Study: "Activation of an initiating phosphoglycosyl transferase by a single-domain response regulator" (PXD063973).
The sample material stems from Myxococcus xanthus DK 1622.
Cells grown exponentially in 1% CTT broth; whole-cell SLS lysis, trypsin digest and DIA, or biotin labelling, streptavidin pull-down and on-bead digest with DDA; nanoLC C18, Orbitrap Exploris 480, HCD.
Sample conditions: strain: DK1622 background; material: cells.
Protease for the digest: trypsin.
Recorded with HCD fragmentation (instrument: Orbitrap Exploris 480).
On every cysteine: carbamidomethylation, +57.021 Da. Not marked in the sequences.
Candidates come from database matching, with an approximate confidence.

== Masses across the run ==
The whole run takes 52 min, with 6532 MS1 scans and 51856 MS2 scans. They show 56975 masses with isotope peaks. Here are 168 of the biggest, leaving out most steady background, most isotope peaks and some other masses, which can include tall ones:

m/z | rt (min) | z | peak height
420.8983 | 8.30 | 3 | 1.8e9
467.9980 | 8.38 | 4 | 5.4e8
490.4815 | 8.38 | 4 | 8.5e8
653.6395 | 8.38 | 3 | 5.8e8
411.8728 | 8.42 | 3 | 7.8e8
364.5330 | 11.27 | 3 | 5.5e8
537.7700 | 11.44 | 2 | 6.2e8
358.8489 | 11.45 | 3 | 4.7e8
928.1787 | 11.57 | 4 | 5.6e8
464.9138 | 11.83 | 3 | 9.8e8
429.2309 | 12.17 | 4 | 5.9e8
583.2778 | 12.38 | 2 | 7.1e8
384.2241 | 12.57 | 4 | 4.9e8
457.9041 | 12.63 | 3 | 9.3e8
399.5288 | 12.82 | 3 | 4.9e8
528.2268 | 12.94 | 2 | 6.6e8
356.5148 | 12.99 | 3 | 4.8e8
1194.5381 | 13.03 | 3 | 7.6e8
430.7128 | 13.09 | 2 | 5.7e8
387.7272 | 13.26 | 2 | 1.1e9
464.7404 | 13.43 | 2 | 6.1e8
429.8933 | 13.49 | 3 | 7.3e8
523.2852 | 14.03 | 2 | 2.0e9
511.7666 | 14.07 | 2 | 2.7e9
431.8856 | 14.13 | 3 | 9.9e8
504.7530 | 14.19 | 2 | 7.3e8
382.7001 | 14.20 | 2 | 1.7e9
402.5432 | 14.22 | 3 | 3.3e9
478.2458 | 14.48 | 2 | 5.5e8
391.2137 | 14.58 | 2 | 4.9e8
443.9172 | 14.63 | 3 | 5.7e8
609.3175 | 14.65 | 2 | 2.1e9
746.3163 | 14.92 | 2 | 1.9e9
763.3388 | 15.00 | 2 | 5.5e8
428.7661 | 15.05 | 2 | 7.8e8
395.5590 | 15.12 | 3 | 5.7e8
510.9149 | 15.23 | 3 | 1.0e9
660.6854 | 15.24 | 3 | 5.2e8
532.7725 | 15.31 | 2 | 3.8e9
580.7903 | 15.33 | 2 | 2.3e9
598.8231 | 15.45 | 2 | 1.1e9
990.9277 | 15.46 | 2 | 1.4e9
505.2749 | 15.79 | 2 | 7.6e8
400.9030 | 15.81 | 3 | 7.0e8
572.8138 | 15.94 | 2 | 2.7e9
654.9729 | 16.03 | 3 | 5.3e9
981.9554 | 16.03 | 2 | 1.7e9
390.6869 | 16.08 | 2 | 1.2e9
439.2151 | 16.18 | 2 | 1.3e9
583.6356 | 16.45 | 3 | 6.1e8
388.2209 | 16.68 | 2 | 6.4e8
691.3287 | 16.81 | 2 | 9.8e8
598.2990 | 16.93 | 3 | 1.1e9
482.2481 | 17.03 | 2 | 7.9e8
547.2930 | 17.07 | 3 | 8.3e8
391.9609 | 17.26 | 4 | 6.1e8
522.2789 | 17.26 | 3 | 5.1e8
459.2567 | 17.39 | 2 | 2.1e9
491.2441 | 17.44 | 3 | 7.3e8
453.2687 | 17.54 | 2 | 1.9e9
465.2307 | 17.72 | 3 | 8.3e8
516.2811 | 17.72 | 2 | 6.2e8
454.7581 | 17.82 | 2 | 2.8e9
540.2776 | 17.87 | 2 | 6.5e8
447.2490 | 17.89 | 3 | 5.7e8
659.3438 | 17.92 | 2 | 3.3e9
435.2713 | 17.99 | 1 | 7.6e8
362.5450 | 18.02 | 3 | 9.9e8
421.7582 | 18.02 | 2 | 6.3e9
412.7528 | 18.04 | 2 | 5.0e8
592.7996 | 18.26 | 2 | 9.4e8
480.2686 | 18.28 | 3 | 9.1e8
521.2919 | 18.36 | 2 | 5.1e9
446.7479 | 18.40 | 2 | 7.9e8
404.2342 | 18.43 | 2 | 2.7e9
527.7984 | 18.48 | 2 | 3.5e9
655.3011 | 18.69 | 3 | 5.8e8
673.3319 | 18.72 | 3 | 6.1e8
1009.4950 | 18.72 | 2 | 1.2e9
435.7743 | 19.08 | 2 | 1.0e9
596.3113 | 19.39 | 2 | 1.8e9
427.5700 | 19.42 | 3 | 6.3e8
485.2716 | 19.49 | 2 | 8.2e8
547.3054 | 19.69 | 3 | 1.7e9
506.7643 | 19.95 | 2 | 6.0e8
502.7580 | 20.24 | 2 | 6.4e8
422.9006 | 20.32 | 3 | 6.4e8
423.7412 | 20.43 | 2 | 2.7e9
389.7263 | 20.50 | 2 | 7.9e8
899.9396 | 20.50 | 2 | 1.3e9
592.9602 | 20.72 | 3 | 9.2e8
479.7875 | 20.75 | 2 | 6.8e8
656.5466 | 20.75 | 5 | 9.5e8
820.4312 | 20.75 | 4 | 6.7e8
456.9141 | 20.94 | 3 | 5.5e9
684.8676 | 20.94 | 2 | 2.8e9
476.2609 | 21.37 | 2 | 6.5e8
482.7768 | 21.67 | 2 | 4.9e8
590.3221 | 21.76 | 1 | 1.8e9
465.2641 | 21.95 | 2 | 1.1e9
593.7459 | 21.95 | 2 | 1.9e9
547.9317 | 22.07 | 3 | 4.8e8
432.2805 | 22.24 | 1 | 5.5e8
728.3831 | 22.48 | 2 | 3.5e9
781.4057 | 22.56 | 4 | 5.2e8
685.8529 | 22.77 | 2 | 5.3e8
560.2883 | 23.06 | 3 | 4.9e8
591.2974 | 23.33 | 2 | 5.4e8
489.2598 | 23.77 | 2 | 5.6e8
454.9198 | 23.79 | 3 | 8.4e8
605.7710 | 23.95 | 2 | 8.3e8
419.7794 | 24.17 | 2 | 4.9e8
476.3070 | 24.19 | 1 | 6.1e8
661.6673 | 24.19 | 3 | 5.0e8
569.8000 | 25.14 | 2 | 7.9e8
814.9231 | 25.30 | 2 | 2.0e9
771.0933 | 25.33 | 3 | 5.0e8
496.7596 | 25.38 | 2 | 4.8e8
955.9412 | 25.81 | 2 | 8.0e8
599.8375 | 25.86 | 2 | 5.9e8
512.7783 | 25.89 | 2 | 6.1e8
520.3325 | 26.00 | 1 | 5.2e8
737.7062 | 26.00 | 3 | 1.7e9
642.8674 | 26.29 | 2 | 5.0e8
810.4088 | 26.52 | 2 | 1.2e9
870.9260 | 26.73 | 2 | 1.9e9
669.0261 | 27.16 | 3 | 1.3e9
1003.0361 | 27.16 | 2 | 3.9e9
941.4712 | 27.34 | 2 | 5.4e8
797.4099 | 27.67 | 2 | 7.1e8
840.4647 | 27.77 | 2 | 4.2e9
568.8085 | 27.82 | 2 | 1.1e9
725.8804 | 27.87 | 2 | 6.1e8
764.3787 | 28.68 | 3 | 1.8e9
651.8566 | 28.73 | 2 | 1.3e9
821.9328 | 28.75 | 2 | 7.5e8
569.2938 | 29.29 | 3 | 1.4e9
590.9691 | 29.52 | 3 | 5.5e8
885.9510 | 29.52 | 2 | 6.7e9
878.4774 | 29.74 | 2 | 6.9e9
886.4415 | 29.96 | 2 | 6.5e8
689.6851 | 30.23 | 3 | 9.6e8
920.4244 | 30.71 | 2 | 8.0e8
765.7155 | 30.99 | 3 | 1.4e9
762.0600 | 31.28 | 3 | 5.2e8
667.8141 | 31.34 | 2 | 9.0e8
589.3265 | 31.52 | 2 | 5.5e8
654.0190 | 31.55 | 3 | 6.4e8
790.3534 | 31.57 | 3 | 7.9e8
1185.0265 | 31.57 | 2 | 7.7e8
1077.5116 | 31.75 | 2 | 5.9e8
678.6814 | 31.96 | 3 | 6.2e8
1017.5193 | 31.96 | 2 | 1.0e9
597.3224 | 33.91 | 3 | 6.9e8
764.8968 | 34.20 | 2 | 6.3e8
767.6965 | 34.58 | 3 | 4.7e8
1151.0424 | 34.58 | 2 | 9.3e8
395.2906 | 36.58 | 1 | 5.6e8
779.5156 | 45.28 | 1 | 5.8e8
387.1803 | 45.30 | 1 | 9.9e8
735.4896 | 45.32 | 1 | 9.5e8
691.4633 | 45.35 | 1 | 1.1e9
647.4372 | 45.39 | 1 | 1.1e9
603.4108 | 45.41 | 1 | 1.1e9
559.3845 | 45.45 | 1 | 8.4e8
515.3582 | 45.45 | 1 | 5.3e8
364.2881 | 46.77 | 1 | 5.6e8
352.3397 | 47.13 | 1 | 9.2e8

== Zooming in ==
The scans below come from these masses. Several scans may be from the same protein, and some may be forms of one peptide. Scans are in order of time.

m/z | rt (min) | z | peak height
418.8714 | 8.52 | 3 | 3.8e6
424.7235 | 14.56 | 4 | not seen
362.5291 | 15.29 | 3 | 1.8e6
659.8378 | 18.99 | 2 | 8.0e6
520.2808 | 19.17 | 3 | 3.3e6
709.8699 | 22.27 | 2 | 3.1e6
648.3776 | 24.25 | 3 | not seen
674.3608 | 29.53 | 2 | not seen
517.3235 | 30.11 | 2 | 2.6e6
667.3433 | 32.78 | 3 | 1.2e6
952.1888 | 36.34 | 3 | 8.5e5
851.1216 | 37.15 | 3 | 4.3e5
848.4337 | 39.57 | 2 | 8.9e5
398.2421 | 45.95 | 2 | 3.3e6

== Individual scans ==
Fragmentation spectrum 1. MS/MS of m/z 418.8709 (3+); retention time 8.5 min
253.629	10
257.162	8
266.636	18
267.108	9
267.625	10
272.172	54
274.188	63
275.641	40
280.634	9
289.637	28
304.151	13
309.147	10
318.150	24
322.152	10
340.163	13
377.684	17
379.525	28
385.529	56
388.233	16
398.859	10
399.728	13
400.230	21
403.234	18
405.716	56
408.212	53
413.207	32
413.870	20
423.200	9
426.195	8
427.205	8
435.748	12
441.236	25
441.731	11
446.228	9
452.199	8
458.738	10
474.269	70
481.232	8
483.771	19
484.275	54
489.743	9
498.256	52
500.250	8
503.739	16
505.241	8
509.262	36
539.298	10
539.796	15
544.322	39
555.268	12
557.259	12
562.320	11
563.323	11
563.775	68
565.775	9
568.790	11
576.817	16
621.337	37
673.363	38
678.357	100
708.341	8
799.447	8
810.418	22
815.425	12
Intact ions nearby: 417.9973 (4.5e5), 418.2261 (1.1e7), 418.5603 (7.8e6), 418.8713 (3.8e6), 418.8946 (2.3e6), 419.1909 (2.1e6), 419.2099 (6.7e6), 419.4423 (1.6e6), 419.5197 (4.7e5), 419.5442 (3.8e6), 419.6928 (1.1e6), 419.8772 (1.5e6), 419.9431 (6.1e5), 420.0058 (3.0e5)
Fragment annotation: 388.233 is y3; 405.716 is y7++; 423.200 is internal HEGV; 441.236 is y8++; 489.743 is y9-NH3++; 498.256 is y9++; 544.322 is y5; 555.268 is y10-NH3++; 563.775 is y10++; 673.363 is y6; 810.418 is y7
Candidates:
  GAMNAHEGVVNR, 98%
Source protein: Non-ribosomal peptide synthetase/polyketide synthase (MXAN_3779, Q1D5W2)

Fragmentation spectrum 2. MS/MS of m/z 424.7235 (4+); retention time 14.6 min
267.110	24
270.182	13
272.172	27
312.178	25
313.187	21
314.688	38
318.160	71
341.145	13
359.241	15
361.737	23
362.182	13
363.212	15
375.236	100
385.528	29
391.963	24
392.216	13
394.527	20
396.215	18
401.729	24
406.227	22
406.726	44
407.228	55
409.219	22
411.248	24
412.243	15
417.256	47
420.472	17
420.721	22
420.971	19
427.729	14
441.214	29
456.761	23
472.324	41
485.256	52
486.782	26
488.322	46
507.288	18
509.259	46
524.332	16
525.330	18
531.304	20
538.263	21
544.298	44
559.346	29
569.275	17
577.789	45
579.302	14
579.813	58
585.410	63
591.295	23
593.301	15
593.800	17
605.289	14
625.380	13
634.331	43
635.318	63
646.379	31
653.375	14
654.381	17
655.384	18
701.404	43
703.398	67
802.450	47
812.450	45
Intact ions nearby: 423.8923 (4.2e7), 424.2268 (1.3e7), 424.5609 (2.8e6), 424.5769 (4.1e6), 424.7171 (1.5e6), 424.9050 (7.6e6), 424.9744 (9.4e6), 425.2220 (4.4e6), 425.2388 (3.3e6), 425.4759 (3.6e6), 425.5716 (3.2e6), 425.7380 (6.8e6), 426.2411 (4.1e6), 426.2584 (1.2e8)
Fragment annotation: no assignments
Candidates: unassigned

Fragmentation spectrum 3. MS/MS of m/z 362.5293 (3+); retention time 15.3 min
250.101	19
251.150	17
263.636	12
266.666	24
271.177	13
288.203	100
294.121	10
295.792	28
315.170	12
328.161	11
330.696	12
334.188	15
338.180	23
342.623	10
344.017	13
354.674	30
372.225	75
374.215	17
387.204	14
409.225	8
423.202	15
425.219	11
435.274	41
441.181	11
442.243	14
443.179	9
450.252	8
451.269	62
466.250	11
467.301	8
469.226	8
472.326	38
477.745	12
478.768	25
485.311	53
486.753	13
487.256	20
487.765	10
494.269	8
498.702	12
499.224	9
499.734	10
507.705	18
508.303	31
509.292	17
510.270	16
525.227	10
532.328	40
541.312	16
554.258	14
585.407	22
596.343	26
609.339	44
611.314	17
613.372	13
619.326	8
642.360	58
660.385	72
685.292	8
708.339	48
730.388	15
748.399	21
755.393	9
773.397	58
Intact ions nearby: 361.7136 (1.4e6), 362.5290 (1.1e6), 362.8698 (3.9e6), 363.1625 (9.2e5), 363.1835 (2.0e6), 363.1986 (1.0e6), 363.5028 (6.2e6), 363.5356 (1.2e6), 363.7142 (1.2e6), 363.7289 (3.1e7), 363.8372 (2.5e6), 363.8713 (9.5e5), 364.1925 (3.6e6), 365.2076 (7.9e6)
Fragment annotation: 266.666 is y4++; 271.177 is y2-NH3; 288.203 is y2; 338.180 is b3; 425.219 is b4; 435.274 is y3; 477.745 is y8-H2O++; 486.753 is y8++; 487.256 is internal EPFI; 532.328 is y4; 554.258 is b5; 730.388 is y6-H2O; 748.399 is y6
Candidates:
  LSHSEPFIR, 99%
Source protein: Non-ribosomal peptide synthetase/polyketide synthase (MXAN_3779, Q1D5W2)
Probable second peptide in the scan: VTLMTVHASK, 3+, precursor 362.87. Ions: 442.243 is y4; 541.312 is y5; 642.360 is y6; 773.397 is y7

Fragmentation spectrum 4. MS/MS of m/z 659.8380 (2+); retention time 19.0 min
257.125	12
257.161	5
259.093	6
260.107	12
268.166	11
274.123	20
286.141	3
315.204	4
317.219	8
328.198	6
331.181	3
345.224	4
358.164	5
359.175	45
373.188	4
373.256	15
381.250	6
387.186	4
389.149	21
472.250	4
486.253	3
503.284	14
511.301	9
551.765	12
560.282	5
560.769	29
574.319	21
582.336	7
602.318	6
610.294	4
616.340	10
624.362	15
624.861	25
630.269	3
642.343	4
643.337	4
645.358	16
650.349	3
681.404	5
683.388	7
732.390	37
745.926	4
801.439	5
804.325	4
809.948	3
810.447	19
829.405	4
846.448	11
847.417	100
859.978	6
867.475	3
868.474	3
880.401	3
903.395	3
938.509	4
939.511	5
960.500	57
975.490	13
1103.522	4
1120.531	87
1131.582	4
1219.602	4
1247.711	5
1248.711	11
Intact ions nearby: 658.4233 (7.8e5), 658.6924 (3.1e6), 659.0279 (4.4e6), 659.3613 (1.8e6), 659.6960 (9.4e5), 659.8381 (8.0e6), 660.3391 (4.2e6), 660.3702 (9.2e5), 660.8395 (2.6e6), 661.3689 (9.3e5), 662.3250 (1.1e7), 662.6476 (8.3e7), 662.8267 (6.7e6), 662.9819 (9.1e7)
Fragment annotation: 260.107 is internal VC; 274.123 is internal CL; 286.141 is internal GEV; 317.219 is y3; 331.181 is a3; 359.175 is b3; 373.188 is internal VCL; 387.186 is internal LDSA; 389.149 is internal CLD; 486.253 is y5-NH3; 503.284 is y5; 551.765 is y11-H2O++; 560.769 is y11++; 574.319 is y6; 645.358 is y7; 732.390 is y8; 829.405 is y9-H2O; 847.417 is y9; 960.500 is y10; 1120.531 is y11; 1219.602 is y12
Candidates:
  VVCLDSAAGEVAK, 99%
Source protein: Non-ribosomal peptide synthetase/polyketide synthase (MXAN_3779, Q1D5W2)
Probable second peptide in the scan: AGGAVEEIPLVAHKPESAAK, 3+, precursor 658.69. Ions: 257.125 is b4; 602.318 is y6; 867.475 is y8; 938.509 is y9; 1247.711 is y12

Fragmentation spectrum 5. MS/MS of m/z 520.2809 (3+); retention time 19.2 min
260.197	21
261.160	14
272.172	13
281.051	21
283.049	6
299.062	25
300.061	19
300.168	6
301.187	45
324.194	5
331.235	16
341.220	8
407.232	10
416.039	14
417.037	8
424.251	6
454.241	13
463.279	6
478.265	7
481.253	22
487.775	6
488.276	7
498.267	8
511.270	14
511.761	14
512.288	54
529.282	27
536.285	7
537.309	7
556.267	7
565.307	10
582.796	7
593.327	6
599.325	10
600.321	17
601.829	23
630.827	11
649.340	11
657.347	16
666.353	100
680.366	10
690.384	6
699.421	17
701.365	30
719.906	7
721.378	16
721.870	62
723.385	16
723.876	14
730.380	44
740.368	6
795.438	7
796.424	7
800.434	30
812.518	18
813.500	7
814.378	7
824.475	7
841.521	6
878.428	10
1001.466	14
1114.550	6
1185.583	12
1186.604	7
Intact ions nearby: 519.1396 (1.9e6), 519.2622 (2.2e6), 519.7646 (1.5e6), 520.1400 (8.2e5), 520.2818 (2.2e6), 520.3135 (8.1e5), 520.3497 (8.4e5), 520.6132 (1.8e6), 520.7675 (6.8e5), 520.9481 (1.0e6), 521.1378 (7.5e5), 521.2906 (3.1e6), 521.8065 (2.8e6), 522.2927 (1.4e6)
Fragment annotation: 331.235 is y3; 487.775 is y8++; 488.276 is y8++ isotope; 537.309 is y9++; 593.327 is y5; 601.829 is y10++; 657.347 is y11-H2O++; 666.353 is y11++; 690.384 is y6; 721.378 is y12-H2O++; 721.870 is y12-NH3++; 730.380 is y12++
Candidates:
  VQEEVQRPFDLAK, 99%
Source protein: Non-ribosomal peptide synthetase/polyketide synthase (MXAN_3779, Q1D5W2)

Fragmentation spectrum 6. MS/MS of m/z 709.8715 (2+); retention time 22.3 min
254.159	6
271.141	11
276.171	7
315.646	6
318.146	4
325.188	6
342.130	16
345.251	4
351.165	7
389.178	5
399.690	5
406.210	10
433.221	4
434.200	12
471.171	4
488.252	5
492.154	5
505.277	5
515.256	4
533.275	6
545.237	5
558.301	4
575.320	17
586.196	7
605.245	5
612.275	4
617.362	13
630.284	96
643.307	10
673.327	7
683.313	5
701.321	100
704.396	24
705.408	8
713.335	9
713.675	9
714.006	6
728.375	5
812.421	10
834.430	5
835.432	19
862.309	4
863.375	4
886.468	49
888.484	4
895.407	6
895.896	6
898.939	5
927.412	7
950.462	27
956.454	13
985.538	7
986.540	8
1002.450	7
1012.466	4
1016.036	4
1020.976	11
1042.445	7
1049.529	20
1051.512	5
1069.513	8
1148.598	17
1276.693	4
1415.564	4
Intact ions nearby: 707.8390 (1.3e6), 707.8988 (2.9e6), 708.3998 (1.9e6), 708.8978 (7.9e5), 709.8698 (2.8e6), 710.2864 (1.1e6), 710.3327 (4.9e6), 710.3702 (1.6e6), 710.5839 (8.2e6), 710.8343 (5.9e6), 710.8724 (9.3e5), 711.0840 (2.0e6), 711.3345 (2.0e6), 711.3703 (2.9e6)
Fragment annotation: 271.141 is b4; 406.210 is a5; 434.200 is b5; 505.277 is a6; 533.275 is b6; 575.320 is y5; 673.327 is y6-NH3; 886.468 is y8; 985.538 is y9; 986.540 is y9 isotope; 1148.598 is y10
Candidates:
  AGAAYVPVDPAYPK, 90%
Source protein: Non-ribosomal peptide synthetase/polyketide synthase (MXAN_3779, Q1D5W2)
Probable second peptide in the scan: RPSSSDAPEDEDEFKVVDMSGNTVVK, 4+, precursor 710.33. Ions: 345.251 is y3; 515.256 is b5; 617.362 is y6; 630.284 is b6; 701.321 is b7; 704.396 is y7; 835.432 is y8; 927.412 is b9; 950.462 is y9; 1042.445 is b10; 1049.529 is y10; 1276.693 is y12; 1415.564 is b13

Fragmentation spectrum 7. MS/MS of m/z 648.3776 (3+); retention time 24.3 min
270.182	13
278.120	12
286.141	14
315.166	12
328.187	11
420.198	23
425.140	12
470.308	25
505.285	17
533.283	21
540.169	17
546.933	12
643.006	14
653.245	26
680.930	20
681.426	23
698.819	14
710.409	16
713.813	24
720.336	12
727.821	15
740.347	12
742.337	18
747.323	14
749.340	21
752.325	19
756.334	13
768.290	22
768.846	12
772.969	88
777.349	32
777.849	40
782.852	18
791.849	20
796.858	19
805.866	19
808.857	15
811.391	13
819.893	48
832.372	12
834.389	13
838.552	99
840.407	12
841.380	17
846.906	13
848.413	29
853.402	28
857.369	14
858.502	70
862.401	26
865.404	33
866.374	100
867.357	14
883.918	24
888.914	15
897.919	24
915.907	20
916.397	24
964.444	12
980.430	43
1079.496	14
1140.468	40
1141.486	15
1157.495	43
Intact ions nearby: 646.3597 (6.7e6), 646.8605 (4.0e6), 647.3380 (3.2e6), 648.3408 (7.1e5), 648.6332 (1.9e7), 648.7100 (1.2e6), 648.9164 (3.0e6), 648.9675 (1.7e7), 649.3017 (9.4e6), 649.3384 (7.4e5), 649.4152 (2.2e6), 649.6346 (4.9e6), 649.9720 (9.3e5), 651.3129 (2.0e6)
Fragment annotation: 680.930 is y13++; 681.426 is y13++ isotope; 772.969 is y15++; 858.502 is y17++
Candidates:
  VQGNPSPVPVIGRPIVGTR, 60%
Source protein: Non-ribosomal peptide synthetase/polyketide synthase (MXAN_3779, Q1D5W2), if the peptide is right

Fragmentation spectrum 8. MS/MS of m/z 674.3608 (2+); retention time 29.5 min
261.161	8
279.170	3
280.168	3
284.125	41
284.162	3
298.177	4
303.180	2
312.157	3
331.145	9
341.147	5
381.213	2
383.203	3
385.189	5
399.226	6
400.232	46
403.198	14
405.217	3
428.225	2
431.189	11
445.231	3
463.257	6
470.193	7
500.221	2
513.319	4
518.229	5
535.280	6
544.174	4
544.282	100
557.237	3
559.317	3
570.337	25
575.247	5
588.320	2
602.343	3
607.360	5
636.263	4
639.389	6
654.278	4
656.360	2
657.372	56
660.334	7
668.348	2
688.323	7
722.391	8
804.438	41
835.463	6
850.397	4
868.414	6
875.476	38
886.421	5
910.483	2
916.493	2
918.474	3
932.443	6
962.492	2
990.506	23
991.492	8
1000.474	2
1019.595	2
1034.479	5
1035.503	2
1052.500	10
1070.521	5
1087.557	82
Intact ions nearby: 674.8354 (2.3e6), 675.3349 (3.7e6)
Fragment annotation: 261.161 is b2; 284.125 is internal PDA; 303.180 is y3; 383.203 is y4-NH3; 400.232 is y4; 405.217 is internal FSGI; 513.319 is y5; 518.229 is internal PDAFS; 535.280 is y11-H2O++; 544.282 is b5; 570.337 is y6; 575.247 is internal PDAFSG; 657.372 is y7; 804.438 is y8; 875.476 is y9; 990.506 is y10; 1070.521 is y11-NH3; 1087.557 is y11
Candidates:
  FIPDAFSGIPGAR, 90%
Source protein: Non-ribosomal peptide synthetase/polyketide synthase (MXAN_3779, Q1D5W2)
Probable second peptide in the scan: CAVINAGDGTHEHPSQALLDAFTLR, 4+, precursor 674.08. Ions: 331.145 is b3; 607.360 is y5; 722.391 is y6; 1019.595 is y9

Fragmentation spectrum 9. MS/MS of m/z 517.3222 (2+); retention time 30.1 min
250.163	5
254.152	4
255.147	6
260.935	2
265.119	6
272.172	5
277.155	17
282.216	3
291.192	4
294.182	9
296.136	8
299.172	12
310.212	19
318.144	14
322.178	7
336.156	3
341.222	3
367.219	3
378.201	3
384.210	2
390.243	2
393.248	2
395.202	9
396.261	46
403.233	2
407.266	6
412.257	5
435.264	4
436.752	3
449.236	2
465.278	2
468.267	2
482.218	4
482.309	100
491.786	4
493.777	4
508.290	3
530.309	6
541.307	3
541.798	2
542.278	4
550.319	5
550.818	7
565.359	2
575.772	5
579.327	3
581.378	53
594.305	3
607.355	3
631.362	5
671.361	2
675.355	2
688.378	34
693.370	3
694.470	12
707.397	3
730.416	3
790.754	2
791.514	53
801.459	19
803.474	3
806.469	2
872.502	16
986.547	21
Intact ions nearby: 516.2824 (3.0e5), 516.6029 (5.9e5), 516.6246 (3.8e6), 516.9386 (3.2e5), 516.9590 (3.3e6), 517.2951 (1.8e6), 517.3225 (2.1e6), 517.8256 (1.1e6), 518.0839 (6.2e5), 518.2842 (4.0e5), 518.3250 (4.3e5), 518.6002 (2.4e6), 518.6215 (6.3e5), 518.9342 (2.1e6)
Fragment annotation: 255.147 is y2-NH3; 272.172 is y2; 291.192 is y5++; 310.212 is internal PIV; 322.178 is b3-H2O; 396.261 is y7++; 407.266 is internal PIVP; 435.264 is b4-H2O; 465.278 is y4-NH3; 482.309 is y4; 581.378 is y5; 791.514 is y7
Candidates:
  ELPIVPLPR, 99%
Source protein: Non-ribosomal peptide synthetase/polyketide synthase (MXAN_3779, Q1D5W2)
Probable second peptide in the scan: ATYLLNALGTHVFK, 3+, precursor 516.62. Ions: 294.182 is y2; 336.156 is b3; 393.248 is y3; 449.236 is b4; 530.309 is y4; 688.378 is y6; 801.459 is y7; 872.502 is y8; 986.547 is y9

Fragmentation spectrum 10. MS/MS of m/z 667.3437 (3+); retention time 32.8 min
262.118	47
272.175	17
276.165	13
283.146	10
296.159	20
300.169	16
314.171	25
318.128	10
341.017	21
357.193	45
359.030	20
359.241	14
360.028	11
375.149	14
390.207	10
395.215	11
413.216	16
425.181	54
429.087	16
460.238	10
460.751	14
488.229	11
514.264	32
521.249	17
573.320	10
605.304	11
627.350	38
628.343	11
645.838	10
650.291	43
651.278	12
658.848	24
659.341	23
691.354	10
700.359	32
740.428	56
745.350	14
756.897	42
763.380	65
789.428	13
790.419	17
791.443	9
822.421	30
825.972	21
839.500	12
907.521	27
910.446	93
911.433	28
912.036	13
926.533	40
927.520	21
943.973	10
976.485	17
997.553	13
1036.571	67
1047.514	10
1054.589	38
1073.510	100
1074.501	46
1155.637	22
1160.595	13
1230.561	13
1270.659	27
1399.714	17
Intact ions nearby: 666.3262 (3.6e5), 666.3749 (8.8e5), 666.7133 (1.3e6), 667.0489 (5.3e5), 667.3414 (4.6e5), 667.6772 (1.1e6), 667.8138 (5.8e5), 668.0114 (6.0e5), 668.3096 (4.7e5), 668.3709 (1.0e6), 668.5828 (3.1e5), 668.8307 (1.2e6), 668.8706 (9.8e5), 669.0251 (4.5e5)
Fragment annotation: 357.193 is b3; 375.149 is internal GWM; 413.216 is y3; 460.238 is a4; 488.229 is b4; 514.264 is y4; 627.350 is y5; 691.354 is y13-H2O++; 700.359 is y13++; 740.428 is y6; 756.897 is y14++; 822.421 is y15++; 839.500 is y7; 926.533 is y8; 943.973 is y17++; 1036.571 is y10-H2O; 1054.589 is y10; 1074.501 is b10; 1155.637 is y11; 1270.659 is y12; 1399.714 is y13
Candidates:
  LGWMLEDTGASVLLTHEK, 99%
Source protein: Non-ribosomal peptide synthetase/polyketide synthase (MXAN_3779, Q1D5W2)
Probable second peptide in the scan: NFYFLEMNTR, 2+, precursor 667.81. Ions: 262.118 is b2; 276.165 is y2; 425.181 is b3; 521.249 is y4; 650.291 is y5; 763.380 is y6; 910.446 is y7; 1073.510 is y8

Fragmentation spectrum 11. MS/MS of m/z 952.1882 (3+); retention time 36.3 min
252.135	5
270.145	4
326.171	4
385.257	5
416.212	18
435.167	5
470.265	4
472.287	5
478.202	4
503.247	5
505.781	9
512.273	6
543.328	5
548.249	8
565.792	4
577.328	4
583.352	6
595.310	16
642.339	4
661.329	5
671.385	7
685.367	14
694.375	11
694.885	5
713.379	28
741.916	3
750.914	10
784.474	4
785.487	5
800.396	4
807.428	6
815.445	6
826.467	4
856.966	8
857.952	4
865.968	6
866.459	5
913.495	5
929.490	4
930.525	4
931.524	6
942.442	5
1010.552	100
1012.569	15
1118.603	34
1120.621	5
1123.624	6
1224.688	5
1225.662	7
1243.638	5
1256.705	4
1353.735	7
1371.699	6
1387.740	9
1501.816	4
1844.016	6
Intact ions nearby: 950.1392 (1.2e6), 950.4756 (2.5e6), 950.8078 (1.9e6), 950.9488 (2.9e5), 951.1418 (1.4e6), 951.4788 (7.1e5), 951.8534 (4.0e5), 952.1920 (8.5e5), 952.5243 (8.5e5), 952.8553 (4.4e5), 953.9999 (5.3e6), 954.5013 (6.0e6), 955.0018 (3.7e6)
Fragment annotation: no assignments
Candidates: unknown

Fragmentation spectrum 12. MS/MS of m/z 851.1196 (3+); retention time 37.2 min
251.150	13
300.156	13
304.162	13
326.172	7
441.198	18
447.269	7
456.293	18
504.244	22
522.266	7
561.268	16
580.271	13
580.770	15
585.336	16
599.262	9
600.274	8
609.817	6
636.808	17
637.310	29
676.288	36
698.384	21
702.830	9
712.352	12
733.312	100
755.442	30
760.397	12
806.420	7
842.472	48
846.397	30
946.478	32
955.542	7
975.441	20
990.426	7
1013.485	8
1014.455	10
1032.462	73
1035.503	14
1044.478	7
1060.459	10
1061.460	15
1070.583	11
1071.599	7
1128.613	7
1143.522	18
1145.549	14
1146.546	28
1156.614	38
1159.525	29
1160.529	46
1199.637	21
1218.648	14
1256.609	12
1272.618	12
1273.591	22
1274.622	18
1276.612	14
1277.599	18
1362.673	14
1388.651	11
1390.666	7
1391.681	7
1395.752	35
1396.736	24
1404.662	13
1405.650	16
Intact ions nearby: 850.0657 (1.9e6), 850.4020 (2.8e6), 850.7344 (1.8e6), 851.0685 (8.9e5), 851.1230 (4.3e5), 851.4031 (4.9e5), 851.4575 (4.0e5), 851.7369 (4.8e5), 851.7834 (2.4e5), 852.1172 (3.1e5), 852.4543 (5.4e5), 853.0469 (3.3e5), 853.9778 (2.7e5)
Fragment annotation: 251.150 is b2; 300.156 is internal GLE; 326.172 is internal PVE; 441.198 is internal PVED; 447.269 is b4; 456.293 is y4; 522.266 is b9++; 585.336 is y5; 698.384 is y13++; 755.442 is y7; 760.397 is b7; 842.472 is y8; 946.478 is b8; 1070.583 is y10; 1128.613 is a10; 1156.614 is b10; 1199.637 is y11; 1395.752 is y13
Candidates:
  IHPVPSEWPLPVEDLSGLEPIAR, 99%
Source protein: Non-ribosomal peptide synthetase/polyketide synthase (MXAN_3779, Q1D5W2)
Probable second peptide in the scan: LFNADPDTDAVIMIGEIGGDAEER, 3+, precursor 850.07. Ions: 304.162 is y2; 504.244 is y4; 561.268 is b5; 676.288 is y6; 733.312 is y7; 846.397 is y8; 975.441 is y9; 1032.462 is y10; 1060.459 is b10; 1145.549 is y11; 1159.525 is b11; 1272.618 is b12

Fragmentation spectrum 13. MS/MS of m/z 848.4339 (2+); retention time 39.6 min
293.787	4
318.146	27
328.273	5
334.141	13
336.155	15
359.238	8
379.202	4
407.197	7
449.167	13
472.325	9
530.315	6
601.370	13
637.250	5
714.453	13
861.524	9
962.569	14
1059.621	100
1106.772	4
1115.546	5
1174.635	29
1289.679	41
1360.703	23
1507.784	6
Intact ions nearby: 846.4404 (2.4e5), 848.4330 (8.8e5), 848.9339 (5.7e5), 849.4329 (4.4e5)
Fragment annotation: 318.146 is b3-H2O; 334.141 is internal FAD; 336.155 is b3; 359.238 is y3; 407.197 is b4; 449.167 is internal FADD; 472.325 is y4; 530.315 is y9++; 601.370 is y5; 637.250 is b6; 714.453 is y6; 861.524 is y7; 962.569 is y8; 1059.621 is y9; 1174.635 is y10; 1289.679 is y11; 1360.703 is y12; 1507.784 is y13
Candidates:
  TSFADDPTFLELLAR, 99%
Source protein: Non-ribosomal peptide synthetase/polyketide synthase (MXAN_3779, Q1D5W2)

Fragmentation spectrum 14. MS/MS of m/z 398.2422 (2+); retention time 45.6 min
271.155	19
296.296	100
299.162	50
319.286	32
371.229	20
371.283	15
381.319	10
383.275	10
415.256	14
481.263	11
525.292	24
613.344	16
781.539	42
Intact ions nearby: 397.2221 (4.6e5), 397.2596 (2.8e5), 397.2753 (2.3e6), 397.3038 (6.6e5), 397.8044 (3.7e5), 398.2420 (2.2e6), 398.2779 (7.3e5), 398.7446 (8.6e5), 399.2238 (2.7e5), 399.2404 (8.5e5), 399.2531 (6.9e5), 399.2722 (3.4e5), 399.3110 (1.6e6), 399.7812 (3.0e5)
Fragment annotation: no assignments
Candidates: no confident match

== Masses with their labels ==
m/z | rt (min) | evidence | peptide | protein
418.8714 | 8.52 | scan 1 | GAMNAHEGVVNR | Non-ribosomal peptide synthetase/polyketide synthase (Q1D5W2)
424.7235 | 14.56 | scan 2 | no label | -
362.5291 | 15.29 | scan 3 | LSHSEPFIR | Non-ribosomal peptide synthetase/polyketide synthase (Q1D5W2)
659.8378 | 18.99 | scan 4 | VVCLDSAAGEVAK | Non-ribosomal peptide synthetase/polyketide synthase (Q1D5W2)
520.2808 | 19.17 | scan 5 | VQEEVQRPFDLAK | Non-ribosomal peptide synthetase/polyketide synthase (Q1D5W2)
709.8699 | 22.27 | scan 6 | AGAAYVPVDPAYPK | Non-ribosomal peptide synthetase/polyketide synthase (Q1D5W2)
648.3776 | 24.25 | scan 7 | VQGNPSPVPVIGRPIVGTR (uncertain) | Non-ribosomal peptide synthetase/polyketide synthase (Q1D5W2), if the peptide is right
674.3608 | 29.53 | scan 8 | FIPDAFSGIPGAR | Non-ribosomal peptide synthetase/polyketide synthase (Q1D5W2)
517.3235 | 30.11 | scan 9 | ELPIVPLPR | Non-ribosomal peptide synthetase/polyketide synthase (Q1D5W2)
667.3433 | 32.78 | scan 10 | LGWMLEDTGASVLLTHEK | Non-ribosomal peptide synthetase/polyketide synthase (Q1D5W2)
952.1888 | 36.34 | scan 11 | no label | -
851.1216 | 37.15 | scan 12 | IHPVPSEWPLPVEDLSGLEPIAR | Non-ribosomal peptide synthetase/polyketide synthase (Q1D5W2)
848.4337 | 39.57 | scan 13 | TSFADDPTFLELLAR | Non-ribosomal peptide synthetase/polyketide synthase (Q1D5W2)
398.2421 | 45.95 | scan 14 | no label | -

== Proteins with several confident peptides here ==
- Scans 1, 3, 4, 5, 6, 8, 9, 10, 12 and 13: 10 peptides of Non-ribosomal peptide synthetase/polyketide synthase (MXAN_3779, Q1D5W2). These scans cover residues 1229-1242, 1245-1262, 1274-1286, 1316-1327, 1522-1534, 3299-3321, 5986-5994, 7440-7448, 7747-7761 and 9868-9880 of its 14274 residues. Scan 7 may belong here too.